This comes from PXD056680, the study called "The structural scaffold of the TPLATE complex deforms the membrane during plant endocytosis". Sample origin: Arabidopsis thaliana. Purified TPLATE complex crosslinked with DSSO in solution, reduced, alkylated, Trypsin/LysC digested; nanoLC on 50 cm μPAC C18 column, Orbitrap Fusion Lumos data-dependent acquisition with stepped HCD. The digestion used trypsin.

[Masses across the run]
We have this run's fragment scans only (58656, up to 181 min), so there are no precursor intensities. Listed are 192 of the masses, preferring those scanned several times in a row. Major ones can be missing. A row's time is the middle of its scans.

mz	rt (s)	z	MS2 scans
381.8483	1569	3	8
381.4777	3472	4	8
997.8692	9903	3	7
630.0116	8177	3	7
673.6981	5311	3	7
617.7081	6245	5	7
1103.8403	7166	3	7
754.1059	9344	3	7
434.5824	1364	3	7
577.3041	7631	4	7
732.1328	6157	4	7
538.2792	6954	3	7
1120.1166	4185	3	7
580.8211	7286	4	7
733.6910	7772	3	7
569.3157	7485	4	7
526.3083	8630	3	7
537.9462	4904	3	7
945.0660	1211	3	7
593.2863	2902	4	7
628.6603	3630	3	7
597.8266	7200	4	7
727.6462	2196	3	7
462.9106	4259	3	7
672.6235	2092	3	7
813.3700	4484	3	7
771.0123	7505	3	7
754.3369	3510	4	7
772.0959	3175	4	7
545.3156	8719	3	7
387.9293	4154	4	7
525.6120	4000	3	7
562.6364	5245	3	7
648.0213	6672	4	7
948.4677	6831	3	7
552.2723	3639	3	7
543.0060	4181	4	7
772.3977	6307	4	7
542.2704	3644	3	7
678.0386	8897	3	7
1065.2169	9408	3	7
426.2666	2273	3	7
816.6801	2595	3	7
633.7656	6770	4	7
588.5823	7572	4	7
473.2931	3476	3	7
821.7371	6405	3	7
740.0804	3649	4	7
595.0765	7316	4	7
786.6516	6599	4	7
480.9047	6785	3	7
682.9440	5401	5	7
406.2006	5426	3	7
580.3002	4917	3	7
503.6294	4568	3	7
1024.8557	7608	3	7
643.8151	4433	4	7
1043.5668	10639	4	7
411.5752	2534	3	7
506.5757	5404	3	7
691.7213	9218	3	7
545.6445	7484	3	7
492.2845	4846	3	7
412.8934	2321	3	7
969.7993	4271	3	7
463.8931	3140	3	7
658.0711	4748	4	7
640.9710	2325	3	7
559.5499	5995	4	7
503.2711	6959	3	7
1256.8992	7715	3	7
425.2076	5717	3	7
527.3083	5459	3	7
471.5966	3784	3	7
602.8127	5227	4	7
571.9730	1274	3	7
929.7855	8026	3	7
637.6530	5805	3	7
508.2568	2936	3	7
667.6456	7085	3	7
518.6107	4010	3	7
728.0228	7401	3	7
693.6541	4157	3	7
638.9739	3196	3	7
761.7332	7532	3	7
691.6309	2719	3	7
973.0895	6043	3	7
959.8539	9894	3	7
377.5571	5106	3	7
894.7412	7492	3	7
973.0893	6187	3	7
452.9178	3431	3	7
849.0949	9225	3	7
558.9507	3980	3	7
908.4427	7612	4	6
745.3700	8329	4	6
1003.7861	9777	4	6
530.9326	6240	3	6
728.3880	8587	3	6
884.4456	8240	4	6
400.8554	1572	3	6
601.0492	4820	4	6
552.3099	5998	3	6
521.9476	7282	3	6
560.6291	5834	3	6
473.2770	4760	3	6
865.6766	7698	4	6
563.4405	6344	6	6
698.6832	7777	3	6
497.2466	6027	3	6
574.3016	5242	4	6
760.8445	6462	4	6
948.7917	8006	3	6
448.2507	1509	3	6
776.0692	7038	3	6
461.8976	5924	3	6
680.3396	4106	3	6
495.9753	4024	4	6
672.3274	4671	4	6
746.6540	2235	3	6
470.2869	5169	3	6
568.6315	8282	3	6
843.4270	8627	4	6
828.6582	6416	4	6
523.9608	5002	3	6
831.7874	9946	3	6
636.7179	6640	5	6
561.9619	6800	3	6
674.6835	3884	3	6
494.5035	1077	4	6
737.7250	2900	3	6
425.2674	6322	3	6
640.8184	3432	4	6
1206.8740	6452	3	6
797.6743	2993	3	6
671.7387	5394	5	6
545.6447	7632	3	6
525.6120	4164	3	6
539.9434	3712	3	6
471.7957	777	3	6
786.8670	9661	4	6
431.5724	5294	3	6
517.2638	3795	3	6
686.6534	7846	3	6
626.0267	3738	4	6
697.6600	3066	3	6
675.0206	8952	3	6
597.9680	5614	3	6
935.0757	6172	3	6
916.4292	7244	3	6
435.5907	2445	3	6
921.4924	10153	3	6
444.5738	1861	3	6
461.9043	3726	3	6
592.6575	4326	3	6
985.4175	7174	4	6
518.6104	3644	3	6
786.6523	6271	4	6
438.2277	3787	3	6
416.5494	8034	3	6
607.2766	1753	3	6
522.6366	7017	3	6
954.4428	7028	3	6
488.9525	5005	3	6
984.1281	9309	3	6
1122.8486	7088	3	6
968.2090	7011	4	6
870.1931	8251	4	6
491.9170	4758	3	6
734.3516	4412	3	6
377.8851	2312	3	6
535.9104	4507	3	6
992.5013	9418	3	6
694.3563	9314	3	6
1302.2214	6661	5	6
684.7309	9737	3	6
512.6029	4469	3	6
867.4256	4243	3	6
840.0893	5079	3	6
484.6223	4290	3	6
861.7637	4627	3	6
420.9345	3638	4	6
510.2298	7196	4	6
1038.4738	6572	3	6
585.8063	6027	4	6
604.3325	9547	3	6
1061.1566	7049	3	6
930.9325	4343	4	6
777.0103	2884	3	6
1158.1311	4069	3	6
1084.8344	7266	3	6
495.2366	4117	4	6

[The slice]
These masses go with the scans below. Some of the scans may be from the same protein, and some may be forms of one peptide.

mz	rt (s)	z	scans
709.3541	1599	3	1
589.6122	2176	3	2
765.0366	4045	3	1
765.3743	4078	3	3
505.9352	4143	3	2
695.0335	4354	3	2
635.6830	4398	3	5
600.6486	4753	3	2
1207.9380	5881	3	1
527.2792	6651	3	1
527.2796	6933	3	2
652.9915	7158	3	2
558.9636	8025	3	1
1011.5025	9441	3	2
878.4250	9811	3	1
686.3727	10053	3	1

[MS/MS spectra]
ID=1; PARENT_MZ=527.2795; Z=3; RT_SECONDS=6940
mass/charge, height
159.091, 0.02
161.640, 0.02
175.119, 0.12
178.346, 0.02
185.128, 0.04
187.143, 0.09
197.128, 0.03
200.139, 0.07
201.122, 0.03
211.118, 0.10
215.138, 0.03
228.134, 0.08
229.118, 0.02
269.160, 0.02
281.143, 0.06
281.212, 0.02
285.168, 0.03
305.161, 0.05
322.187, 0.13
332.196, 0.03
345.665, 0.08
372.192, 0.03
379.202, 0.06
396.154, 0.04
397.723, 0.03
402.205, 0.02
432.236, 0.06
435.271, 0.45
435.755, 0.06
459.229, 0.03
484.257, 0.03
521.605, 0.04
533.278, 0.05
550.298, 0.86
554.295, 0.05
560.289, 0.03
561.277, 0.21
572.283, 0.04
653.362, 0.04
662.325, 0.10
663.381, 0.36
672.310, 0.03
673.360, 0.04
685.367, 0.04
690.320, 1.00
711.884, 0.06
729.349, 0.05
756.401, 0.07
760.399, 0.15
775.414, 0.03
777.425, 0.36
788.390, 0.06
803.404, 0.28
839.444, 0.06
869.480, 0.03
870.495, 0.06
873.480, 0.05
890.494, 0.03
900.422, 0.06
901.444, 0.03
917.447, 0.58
Ions assigned: 175.119 y1 +R, 322.187 y2 +F, 435.271 y3 +L, 550.298 y4 +D, 663.381 y5 +I, 332.196 y5^2, 777.425 y6 +N, 285.168 b2 +(+57.02)-AR, 432.236 b3 +F, 561.277 b4 +E, 281.143 b4^2, 690.320 b5 +E, 345.665 b5^2, 803.404 b6 +L, 402.205 b6^2, 917.447 b7 +N, 459.229 b7^2, 305.161 y2-NH3, 533.278 y4-NH3, 760.399 y6-NH3, 873.480 y7-NH3, 672.310 b5-H2O, 900.422 b7-NH3, 662.325 a5, 775.414 a6, 521.605 precursor-NH3^3, 200.139 internal LN-CO, 201.122 internal ID-CO, 228.134 internal LN, 229.118 internal ID
Top candidate: (+57.02)-ARFEELNIDLFR
Confidence: more likely than not
Protein: Heat shock 70 kDa protein 3 (HSP70-3, O65719), if the peptide is right

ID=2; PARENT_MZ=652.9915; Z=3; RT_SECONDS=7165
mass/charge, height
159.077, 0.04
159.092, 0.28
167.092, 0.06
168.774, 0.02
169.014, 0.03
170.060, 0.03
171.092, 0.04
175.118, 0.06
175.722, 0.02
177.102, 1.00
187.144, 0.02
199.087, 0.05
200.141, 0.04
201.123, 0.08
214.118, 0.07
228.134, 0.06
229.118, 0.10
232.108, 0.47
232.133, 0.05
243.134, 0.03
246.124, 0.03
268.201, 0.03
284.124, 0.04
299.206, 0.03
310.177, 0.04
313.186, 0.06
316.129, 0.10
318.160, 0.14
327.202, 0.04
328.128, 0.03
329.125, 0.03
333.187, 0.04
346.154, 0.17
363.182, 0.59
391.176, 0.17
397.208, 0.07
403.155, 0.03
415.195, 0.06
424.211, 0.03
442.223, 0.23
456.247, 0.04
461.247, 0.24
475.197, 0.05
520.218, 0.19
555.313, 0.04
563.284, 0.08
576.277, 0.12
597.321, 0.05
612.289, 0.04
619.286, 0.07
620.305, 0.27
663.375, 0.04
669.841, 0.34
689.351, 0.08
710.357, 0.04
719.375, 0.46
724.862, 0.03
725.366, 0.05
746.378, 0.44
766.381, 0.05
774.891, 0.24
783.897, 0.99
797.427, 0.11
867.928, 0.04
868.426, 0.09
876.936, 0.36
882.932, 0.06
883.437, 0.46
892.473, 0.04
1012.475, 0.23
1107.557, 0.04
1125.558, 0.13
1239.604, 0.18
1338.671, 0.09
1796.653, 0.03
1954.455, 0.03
Ions assigned: 175.118 y1 +R, 1125.558 y10, 563.284 y10^2, 1239.604 y11 +N, 620.305 y11^2, 1338.671 y12 +V, 669.841 y12^2, 783.897 y14^2 +DL, 1107.557 y10-H2O, 774.891 y14-H2O^2, 442.223 internal DLVN
Top candidate: DFQDLVNAHREIAGSER
Confidence: highly likely
Protein: ABC-type xenobiotic transporter (AN1_LOCUS16293, A0A654FJ48)

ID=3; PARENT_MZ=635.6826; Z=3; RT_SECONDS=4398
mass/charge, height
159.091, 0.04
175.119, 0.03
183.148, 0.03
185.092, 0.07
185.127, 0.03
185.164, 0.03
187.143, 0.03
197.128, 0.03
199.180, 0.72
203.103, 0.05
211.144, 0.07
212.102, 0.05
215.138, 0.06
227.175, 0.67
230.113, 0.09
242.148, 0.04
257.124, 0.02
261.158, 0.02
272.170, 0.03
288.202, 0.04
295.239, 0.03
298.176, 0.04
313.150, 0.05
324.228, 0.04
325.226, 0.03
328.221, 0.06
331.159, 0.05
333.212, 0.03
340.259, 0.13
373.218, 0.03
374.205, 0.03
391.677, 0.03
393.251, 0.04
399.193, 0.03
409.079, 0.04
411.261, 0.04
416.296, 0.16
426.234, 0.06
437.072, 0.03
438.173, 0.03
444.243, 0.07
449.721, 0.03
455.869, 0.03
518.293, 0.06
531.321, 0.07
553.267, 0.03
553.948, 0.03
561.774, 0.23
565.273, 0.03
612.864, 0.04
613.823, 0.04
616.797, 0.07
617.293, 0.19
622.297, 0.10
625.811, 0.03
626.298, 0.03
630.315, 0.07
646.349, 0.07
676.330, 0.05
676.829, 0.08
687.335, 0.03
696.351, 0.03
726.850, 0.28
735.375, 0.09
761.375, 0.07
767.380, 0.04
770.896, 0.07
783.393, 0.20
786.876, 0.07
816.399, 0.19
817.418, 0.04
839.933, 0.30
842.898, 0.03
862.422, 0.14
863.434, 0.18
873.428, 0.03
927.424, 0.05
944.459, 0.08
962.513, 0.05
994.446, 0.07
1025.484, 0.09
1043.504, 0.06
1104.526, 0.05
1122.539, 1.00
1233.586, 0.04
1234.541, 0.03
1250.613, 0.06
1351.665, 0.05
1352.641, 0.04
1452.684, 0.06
Ions assigned: 416.296 y3 +IRK, 531.321 y4 +D, 646.349 y5 +D, 761.375 y6 +D, 862.422 y7 +T, 1025.484 y8 +Y, 1122.539 y9 +P, 561.774 y9^2, 1250.613 y10 +Q, 625.811 y10^2, 676.330 y11^2 +T, 1452.684 y12 +T, 726.850 y12^2, 783.393 y13^2 +I, 839.933 y14^2 +I, 227.175 b2 +LL, 340.259 b3 +I, 1104.526 y9-H2O, 553.267 y9-NH3^2, 1233.586 y10-NH3, 616.797 y10-H2O^2, 617.293 y10-NH3^2, 199.180 a2, 185.092 internal TT-H2O, 187.143 internal IT-CO, 197.128 internal IT-H2O, 203.103 internal TT, 212.102 internal TQ-H2O, 215.138 internal IT, 230.113 internal TQ, 313.150 internal TTQ-H2O, 328.221 internal IIT, 331.159 internal TTQ, 444.243 internal ITTQ, 676.829 y11^2+i
Top candidate: LLIITTQPYTDDDIRK
Confidence: almost certain
Protein: RuvB-like helicase (AT9943_LOCUS23344, A0A7G2FL66)

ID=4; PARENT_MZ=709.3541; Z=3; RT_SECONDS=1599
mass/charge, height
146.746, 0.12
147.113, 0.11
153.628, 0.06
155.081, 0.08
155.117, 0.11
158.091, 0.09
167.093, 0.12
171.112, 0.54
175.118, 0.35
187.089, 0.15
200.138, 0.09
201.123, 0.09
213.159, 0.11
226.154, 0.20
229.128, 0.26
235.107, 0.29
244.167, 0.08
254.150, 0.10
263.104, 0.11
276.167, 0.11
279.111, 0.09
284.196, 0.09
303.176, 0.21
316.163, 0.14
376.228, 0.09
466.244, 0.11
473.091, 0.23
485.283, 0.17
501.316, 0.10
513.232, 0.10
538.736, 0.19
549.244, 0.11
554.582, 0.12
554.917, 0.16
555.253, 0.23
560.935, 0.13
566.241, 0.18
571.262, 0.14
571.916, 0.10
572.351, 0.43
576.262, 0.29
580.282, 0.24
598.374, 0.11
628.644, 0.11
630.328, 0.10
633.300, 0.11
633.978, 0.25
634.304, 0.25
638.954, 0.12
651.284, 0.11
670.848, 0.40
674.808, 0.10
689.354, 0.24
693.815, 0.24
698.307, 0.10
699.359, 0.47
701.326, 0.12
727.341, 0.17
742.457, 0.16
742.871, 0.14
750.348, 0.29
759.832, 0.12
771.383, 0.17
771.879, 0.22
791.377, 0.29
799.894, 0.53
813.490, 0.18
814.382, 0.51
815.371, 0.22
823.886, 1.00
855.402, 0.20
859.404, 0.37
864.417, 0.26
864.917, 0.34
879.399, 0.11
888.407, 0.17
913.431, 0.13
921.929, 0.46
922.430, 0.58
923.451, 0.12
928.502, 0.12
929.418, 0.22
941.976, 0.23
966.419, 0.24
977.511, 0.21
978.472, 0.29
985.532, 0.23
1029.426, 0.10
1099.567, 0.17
Ions assigned: 147.113 y1 +K, 244.167 y2 +P, 501.316 y4 +TR, 572.351 y5 +A, 742.457 y7 +AV, 813.490 y8 +A, 985.532 y10 +GD, 1099.567 y11 +N, 670.848 y14^2 +PGS, 699.359 y15^2 +G, 742.871 y16^2 +S, 771.383 y17^2 +G, 799.894 y18^2 +G, 864.417 y19^2 +E, 921.929 y20^2 +D, 978.472 y21^2 +L, 171.112 b2 +AV, 284.196 b3 +L, 226.154 y2-H2O, 791.377 y18-NH3^2, 855.402 y19-H2O^2, 922.430 b11-H2O, 771.879 y17^2+i, 864.917 y19^2+i
Top candidate: AVLDEGGSGPGSNGDAAVATRPK
Confidence: almost certain
Protein: Protein SUPPRESSOR OF K(+) TRANSPORT GROWTH DEFECT 1 (SKD1, Q9ZNT0)

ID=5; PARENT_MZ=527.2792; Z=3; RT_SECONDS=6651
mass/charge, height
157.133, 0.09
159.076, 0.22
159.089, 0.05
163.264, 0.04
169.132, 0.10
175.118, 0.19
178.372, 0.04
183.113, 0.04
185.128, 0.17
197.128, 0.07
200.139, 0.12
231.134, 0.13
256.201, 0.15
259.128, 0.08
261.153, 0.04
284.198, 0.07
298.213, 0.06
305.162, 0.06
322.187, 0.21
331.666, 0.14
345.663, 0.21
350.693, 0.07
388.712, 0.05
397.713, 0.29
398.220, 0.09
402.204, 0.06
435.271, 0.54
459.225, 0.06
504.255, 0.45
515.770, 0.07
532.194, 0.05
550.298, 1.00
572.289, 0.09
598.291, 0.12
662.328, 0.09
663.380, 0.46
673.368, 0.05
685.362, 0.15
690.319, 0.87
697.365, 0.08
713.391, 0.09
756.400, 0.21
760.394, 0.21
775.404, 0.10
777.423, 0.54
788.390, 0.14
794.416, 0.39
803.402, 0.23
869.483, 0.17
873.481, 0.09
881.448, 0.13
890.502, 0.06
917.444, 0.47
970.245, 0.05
Ions assigned: 175.118 y1 +R, 322.187 y2 +F, 435.271 y3 +L, 550.298 y4 +D, 663.380 y5 +I, 777.423 y6 +N, 890.502 y7 +L, 504.255 b4, 690.319 b5 +E(+57.02), 345.663 b5^2, 803.402 b6 +L, 402.204 b6^2, 917.444 b7 +N, 459.225 b7^2, 515.770 b8^2 +I, 305.162 y2-NH3, 760.394 y6-NH3, 873.481 y7-NH3, 662.328 a5, 775.404 a6
Top candidate: ARFEE(+57.02)LNIDLFR
Confidence: more likely than not
Protein: Heat shock 70 kDa protein 3 (HSP70-3, O65719), if the peptide is right

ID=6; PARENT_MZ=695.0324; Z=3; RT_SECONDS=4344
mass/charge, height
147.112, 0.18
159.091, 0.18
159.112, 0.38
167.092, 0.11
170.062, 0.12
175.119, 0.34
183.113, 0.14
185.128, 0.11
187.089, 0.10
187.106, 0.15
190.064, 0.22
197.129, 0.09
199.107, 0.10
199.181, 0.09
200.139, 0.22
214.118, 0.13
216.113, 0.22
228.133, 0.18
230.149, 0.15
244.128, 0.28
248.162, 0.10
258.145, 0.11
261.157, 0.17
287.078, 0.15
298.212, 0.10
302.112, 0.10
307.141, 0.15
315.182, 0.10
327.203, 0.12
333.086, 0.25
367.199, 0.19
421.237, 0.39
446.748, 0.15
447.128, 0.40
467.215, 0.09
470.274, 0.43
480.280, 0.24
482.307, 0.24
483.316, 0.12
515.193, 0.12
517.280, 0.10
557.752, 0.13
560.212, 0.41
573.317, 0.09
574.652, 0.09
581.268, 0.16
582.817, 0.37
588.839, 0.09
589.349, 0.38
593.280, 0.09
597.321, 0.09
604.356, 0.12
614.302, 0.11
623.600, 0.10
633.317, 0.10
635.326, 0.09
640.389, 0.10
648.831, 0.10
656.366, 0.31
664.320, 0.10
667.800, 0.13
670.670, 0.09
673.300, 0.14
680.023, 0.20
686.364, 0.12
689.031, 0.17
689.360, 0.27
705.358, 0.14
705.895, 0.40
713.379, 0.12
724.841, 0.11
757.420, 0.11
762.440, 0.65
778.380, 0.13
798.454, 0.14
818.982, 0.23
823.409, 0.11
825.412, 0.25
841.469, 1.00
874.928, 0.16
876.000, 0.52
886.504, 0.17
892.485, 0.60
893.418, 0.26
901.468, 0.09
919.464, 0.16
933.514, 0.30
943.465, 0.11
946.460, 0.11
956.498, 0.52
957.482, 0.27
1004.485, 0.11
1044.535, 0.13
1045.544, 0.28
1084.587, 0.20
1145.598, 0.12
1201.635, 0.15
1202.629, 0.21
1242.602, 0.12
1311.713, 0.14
Ions assigned: 147.112 y1 +K, 307.141 y2 +C(+57.02), 517.280 y4 +PI, 841.469 y7 +PAR, 421.237 y7^2, 956.498 y8 +D, 1084.587 y9 +K, 1311.713 y11 +NL, 656.366 y11^2, 705.895 y12^2 +V, 762.440 y13^2 +L, 818.982 y14^2 +L, 876.000 y15^2 +N, 933.514 y16^2 +D, 333.086 b2 +(+57.02)-C(+57.02)D, 447.128 b3 +N, 560.212 b4 +L, 673.300 b5 +L, 1242.602 b10, 190.064 a1, 689.031 precursor-H2O^3, 689.360 precursor-NH3^3, 327.203 internal LVN
Top candidate: (+57.02)-C(+57.02)DNLLVNLKDPARPIC(+57.02)K
Confidence: highly likely
Protein: RAF-like serine/threonine-protein kinase 24 (RAF24, O64768)

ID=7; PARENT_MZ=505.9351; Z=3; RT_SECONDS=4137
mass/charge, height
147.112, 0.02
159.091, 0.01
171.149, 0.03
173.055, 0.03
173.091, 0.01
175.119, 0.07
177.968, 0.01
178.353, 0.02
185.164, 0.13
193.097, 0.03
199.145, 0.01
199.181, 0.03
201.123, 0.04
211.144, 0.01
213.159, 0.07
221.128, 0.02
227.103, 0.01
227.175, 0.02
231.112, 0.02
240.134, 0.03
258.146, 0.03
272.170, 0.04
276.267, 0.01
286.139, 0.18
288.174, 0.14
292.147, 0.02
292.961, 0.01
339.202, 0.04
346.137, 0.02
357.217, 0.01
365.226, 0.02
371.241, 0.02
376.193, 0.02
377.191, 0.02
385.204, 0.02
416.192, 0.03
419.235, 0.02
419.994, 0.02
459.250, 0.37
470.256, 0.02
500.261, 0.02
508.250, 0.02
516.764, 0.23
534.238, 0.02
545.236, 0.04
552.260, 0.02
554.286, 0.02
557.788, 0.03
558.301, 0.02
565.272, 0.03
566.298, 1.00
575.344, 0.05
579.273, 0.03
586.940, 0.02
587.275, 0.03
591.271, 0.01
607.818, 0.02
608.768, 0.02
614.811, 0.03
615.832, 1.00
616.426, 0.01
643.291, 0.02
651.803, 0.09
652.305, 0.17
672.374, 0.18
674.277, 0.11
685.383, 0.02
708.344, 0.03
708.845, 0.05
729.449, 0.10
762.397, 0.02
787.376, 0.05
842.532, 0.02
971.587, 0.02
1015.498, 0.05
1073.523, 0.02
Ions assigned: 175.119 y1 +R, 272.170 y2 +P, 419.235 y3 +F, 575.344 y4 +R, 288.174 y4^2, 459.250 y7^2 +IND, 516.764 y8^2 +D, 566.298 y9^2 +V, 615.832 y10^2 +V, 672.374 y11^2 +I, 173.055 b2 +GD, 286.139 b3 +I, 385.204 b4 +V, 787.376 y6-NH3, 1015.498 y8-NH3, 508.250 y8-NH3^2, 557.788 y9-NH3^2, 258.146 a3, 500.261 precursor-NH3^3, 171.149 internal VV-CO, 185.164 internal IV-CO, 199.145 internal VV, 213.159 internal IV
Top candidate: GDIVVDINDRFPR
Confidence: almost certain
Protein: RAF-like serine/threonine-protein kinase 24 (RAF24, O64768)

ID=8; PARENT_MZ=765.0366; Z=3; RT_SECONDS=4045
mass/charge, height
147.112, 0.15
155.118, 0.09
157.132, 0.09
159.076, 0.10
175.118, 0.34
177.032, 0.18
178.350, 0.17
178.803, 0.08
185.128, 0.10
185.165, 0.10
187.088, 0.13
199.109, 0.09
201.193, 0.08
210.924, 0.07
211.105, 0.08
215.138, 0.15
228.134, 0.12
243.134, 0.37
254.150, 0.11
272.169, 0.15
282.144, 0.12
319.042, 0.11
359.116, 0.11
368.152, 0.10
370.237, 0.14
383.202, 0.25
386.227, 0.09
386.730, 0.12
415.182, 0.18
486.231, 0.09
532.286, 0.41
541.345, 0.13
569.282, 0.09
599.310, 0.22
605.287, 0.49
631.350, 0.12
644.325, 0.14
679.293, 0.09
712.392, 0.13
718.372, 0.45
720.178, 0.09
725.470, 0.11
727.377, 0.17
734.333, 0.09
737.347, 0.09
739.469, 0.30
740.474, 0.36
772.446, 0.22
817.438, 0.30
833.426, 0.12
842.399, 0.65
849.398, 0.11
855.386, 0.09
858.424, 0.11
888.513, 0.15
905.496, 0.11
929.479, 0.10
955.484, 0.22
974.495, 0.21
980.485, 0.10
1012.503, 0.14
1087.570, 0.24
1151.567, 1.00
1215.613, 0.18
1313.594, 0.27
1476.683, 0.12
Ions assigned: 147.112 y1 +K, 605.287 y6, 718.372 y7 +I, 817.438 y8 +V, 486.231 b4, 599.310 b5 +L, 727.377 b6 +Q, 842.399 b7 +D, 955.484 b8 +L, 1012.503 b9 +G, 1313.594 b12 +ADD, 359.116 internal GADD
Top candidate: REEALQDLGADDYVIGSDQAK
Confidence: almost certain
Protein: Cinnamyl alcohol dehydrogenase 5 (CAD5, O49482)

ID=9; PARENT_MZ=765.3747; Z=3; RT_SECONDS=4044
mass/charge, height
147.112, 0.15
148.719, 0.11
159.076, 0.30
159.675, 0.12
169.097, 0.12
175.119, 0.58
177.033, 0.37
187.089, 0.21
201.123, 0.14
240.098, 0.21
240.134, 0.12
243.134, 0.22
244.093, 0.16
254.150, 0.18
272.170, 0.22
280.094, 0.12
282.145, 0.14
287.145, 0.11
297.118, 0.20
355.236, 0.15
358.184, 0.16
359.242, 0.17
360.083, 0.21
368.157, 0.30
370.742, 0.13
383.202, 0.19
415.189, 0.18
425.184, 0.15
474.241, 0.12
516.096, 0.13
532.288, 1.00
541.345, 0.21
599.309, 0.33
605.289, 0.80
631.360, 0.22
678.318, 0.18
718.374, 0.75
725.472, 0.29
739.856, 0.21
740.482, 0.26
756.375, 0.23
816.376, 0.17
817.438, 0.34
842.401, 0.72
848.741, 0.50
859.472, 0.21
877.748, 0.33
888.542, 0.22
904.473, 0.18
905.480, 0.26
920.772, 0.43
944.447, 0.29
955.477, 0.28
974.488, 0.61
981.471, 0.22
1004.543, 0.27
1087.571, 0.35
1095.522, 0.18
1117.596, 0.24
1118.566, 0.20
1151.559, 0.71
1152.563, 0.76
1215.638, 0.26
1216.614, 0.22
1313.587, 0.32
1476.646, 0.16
Ions assigned: 147.112 y1 +K, 605.289 y6, 718.374 y7 +I, 817.438 y8 +V, 1095.522 y10 +DY, 415.189 b3 +REE, 599.309 b5 +AL, 842.401 b7 +QD, 955.477 b8 +L, 1313.587 b12, 1476.646 b13 +Y, 201.123 y2-NH3, 244.093 internal GAD
Top candidate: REEALQDLGADDYVIGSDQAK as its M+1 isotope
Confidence: almost certain
Protein: Cinnamyl alcohol dehydrogenase 5 (CAD5, O49482)

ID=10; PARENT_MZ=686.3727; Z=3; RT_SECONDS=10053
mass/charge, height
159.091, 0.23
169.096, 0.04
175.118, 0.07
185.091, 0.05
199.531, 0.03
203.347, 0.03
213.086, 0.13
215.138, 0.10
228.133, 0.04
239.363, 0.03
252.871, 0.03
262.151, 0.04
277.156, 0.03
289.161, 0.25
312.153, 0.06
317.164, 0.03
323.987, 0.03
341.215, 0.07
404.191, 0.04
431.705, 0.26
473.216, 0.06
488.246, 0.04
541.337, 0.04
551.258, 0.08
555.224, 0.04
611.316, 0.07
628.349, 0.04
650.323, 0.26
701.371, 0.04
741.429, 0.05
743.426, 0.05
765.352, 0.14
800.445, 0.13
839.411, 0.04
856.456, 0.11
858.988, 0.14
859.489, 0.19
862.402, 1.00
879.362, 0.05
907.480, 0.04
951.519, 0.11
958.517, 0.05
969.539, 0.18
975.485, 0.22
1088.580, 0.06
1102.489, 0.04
Ions assigned: 175.118 y1 +R, 289.161 y2 +N, 404.191 y3 +D, 551.258 y4 +F, 650.323 y5 +V, 765.352 y6 +D, 862.402 y7 +P, 431.705 y7^2, 975.485 y8 +L, 488.246 y8^2, 1088.580 y9 +L, 856.456 b7, 969.539 b8 +L, 611.316 b5-H2O, 951.519 b8-H2O, 215.138 a2, 185.091 internal PD-CO, 213.086 internal PD, 228.133 internal LN, 312.153 internal PDV, 341.215 internal LLN, 159.091 imm. W
Top candidate: ELWSLLNLLLPDVFDNR
Confidence: almost certain
Protein: ATP-dependent helicase BRM (BRM, Q6EVK6)

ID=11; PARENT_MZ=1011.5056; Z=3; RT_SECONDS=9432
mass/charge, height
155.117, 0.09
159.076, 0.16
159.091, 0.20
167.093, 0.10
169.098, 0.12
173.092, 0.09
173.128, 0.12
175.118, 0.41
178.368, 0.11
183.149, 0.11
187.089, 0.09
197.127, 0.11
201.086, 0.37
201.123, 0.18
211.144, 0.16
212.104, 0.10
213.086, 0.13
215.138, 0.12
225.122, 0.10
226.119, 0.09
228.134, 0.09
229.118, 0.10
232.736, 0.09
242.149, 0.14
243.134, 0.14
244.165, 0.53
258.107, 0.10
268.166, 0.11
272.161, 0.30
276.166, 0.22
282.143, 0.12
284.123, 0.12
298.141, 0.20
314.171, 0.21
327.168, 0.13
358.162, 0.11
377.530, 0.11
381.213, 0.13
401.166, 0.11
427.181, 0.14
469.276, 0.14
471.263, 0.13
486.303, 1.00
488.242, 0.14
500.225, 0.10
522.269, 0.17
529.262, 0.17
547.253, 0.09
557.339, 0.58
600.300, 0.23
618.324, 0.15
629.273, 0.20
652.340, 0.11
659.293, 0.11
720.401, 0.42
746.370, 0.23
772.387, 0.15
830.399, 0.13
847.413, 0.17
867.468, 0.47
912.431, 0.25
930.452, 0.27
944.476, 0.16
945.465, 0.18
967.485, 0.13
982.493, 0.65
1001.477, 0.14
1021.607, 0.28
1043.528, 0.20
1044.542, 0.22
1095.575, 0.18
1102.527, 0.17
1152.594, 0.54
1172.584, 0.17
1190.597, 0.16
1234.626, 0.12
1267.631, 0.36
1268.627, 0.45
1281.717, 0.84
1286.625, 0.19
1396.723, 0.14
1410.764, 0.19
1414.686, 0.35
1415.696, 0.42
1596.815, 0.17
Ions assigned: 175.118 y1 +R, 276.166 y2 +T, 486.303 y4 +PI, 557.339 y5 +A, 720.401 y6 +Y, 867.468 y7 +F, 982.493 y8 +D, 1095.575 y9 +I, 1152.594 y10 +G, 1267.631 y11 +D, 1414.686 y12 +F, 159.076 b1 +(+57.02)-T, 272.161 b2 +L, 746.370 b7, 847.413 b8 +T, 1190.597 b11 +TIE, 469.276 y4-NH3, 1596.815 y14-H2O, 1234.626 y22-H2O^2, 529.262 b5-H2O, 600.300 b6-H2O, 830.399 b8-NH3, 930.452 b9-H2O, 1043.528 b10-H2O, 1172.584 b11-H2O, 1286.625 b12-NH3, 244.165 a2, 169.098 internal AP, 173.092 internal TA, 173.128 internal LS-CO, 183.149 internal PI-CO, 197.127 internal TI-H2O, 201.123 internal LS, 211.144 internal PI, 215.138 internal TI, 225.122 internal IE-H2O, 229.118 internal ID, 243.134 internal IE, 358.162 internal EID, 401.166 internal DGID, 1268.627 y11+i, 1415.696 y12+i
Top candidate: (+57.02)-TLSSTAQTTIEIDSLFDGIDFYAPITR
Confidence: less likely
Protein: Heat shock 70 kDa protein 3 (HSP70-3, O65719), if the peptide is right

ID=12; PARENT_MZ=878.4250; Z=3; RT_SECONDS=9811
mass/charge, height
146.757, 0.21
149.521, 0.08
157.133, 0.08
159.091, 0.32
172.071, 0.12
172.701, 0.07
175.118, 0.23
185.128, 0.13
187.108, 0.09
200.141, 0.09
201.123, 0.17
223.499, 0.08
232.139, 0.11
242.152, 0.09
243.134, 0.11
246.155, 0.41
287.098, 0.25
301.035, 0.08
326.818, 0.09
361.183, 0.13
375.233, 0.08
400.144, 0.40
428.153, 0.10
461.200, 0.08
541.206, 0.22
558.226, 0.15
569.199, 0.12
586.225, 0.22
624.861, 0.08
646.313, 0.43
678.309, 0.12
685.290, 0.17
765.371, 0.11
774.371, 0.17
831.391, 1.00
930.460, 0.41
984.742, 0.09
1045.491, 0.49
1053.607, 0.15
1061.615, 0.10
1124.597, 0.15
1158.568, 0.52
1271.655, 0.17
Ions assigned: 175.118 y1 +R, 246.155 y2 +A, 361.183 y3 +D, 646.313 y6 +GLD, 774.371 y7 +Q, 831.391 y8 +G, 930.460 y9 +V, 1045.491 y10 +D, 1158.568 y11 +L, 1271.655 y12 +I, 400.144 b4, 586.225 b5 +W, 685.290 b6 +V, 569.199 b5-NH3, 558.226 a5, 157.133 internal AI-CO, 172.071 internal GN, 185.128 internal AI, 243.134 internal LE, 287.098 internal GND, 159.091 imm. W
Top candidate: (+42.01)-AGNDWVNSYLEAILDVGQGLDDAR
Confidence: almost certain
Protein: Sucrose-phosphate synthase 1 (SPS1, Q94BT0)

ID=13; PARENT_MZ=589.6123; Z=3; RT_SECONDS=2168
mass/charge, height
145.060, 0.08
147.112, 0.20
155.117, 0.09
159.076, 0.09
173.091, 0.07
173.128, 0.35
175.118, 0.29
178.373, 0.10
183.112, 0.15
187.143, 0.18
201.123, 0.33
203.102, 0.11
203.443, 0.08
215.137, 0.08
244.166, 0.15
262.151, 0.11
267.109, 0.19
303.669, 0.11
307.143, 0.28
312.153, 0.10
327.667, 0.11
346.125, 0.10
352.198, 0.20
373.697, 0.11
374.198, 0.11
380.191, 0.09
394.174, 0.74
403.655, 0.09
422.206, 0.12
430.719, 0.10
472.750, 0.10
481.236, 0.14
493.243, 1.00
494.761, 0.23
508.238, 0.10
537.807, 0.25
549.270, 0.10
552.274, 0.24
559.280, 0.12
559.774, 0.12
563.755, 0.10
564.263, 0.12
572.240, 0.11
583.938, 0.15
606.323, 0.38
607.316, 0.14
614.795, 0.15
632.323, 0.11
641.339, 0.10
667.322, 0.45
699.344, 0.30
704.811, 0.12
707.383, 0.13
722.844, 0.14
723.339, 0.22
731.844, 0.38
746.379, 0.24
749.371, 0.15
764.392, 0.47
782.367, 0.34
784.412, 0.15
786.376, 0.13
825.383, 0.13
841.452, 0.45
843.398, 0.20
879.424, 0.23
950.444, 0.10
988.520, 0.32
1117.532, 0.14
Ions assigned: 147.112 y1 +K, 307.143 y2 +C(+57.02), 394.174 y3 +S, 493.243 y4 +V, 606.323 y5 +I, 303.669 y5^2, 707.383 y6 +T, 764.392 y7 +G, 215.137 b2 +TL, 352.198 b3 +H, 481.236 b4 +E, 552.274 b5 +A, 699.344 b6 +F, 786.376 b7 +S, 843.398 b8 +G, 422.206 b8^2, 746.379 y7-H2O, 373.697 y7-H2O^2, 825.383 b8-H2O, 572.240 b11-H2O^2, 187.143 a2, 583.938 precursor-NH3^3, 145.060 internal SG, 159.076 internal GT, 267.109 internal HE, 380.191 internal LHE
Top candidate: TLHEAFSGC(+57.02)GTIVSC(+57.02)K
Confidence: almost certain
Protein: Polyadenylate-binding protein 4 (PAB4, O22173)

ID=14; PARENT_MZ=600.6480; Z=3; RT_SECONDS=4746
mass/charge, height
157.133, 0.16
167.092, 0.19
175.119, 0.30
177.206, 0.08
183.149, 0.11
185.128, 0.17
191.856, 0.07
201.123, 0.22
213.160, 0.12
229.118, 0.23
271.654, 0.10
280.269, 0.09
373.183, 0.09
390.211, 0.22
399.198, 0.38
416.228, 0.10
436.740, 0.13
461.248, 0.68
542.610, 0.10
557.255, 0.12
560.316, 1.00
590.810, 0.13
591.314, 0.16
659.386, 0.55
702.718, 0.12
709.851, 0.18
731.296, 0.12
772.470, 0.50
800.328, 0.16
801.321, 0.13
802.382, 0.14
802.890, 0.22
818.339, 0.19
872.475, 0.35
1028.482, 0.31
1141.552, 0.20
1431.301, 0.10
Ions assigned: none
Top candidate: not identified

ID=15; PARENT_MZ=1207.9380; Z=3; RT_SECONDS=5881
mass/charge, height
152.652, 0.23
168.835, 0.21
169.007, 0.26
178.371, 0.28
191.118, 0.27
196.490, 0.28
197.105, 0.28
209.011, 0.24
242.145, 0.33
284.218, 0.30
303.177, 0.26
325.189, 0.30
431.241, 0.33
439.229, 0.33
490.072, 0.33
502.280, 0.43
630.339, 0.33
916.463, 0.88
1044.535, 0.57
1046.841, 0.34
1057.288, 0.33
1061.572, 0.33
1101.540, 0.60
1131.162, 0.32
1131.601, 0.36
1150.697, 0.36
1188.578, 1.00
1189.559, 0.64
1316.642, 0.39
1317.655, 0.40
Ions assigned: 303.177 y2 +QR, 431.241 y3 +Q, 502.280 y4 +A, 630.339 y5 +Q, 916.463 y8 +GTQ, 1044.535 y9 +Q, 1101.540 y10 +G, 1188.578 y11 +S, 1316.642 y12 +Q, 439.229 b4-H2O, 1061.572 b10-NH3, 1131.601 b11-H2O, 325.189 internal PNL, 1317.655 y12+i
Top candidate: QLNTPTPNLVAPSDTGPLSNSSLQSGQGTQQAQQR as its M+1 isotope
Confidence: highly likely
Protein: ATP-dependent helicase BRM (BRM, Q6EVK6)

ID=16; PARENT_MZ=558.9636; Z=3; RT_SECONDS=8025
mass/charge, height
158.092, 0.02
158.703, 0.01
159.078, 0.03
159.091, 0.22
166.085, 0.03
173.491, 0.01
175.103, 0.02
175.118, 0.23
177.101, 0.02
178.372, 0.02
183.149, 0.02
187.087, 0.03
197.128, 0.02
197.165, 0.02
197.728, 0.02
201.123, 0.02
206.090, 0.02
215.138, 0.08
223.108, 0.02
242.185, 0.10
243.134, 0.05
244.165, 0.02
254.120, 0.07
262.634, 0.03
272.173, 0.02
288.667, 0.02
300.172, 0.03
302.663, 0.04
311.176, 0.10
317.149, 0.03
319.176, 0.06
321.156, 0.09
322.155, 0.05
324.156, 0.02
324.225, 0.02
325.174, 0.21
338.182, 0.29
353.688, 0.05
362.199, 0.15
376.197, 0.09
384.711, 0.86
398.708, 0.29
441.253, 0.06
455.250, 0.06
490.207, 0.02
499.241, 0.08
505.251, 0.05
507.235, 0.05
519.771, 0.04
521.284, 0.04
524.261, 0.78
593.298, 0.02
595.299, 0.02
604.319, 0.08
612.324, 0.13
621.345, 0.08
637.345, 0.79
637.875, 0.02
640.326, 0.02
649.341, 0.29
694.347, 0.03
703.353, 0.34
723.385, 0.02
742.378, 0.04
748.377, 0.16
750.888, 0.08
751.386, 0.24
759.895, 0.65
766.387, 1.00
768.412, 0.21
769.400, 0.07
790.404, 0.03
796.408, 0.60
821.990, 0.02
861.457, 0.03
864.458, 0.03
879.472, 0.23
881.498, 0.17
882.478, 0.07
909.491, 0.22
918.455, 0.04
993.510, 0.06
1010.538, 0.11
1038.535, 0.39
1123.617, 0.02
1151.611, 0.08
Ions assigned: none
Top candidate: none found

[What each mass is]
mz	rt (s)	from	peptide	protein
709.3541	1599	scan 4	AVLDEGGSGPGSNGDAAVATRPK	SKD1
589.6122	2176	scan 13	TLHEAFSGC(+57.02)GTIVSC(+57.02)K	PAB4
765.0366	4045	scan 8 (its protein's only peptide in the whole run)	REEALQDLGADDYVIGSDQAK	CAD5 (rests on one peptide)
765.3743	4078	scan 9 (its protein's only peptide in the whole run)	REEALQDLGADDYVIGSDQAK as its M+1 isotope	CAD5 (rests on one peptide)
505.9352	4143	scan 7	GDIVVDINDRFPR	RAF24
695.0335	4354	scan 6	(+57.02)-C(+57.02)DNLLVNLKDPARPIC(+57.02)K	RAF24
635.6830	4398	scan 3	LLIITTQPYTDDDIRK	RuvB-like helicase (A0A7G2FL66)
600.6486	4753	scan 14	not assigned	-
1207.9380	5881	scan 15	QLNTPTPNLVAPSDTGPLSNSSLQSGQGTQQAQQR as its M+1 isotope	BRM
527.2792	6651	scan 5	ARFEE(+57.02)LNIDLFR (uncertain)	HSP70-3, if the peptide is right
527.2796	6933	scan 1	(+57.02)-ARFEELNIDLFR (uncertain)	HSP70-3, if the peptide is right
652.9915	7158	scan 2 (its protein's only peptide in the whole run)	DFQDLVNAHREIAGSER	ABC-type xenobiotic transporter (A0A654FJ48) (rests on one peptide)
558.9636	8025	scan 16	not assigned	-
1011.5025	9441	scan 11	(+57.02)-TLSSTAQTTIEIDSLFDGIDFYAPITR (only a guess)	HSP70-3, if the peptide is right
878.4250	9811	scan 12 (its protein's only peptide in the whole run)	(+42.01)-AGNDWVNSYLEAILDVGQGLDDAR	SPS1 (rests on one peptide)
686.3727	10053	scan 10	ELWSLLNLLLPDVFDNR	BRM

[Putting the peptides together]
- Scans 6 and 7: 2 peptides of RAF-like serine/threonine-protein kinase 24 (RAF24, O64768). These scans cover residues 794-806 and 1105-1121 of its 1257 residues.
- Scans 10 and 15: 2 peptides of ATP-dependent helicase BRM (BRM, Q6EVK6). These scans cover residues 427-461 and 1147-1163 of its 2193 residues.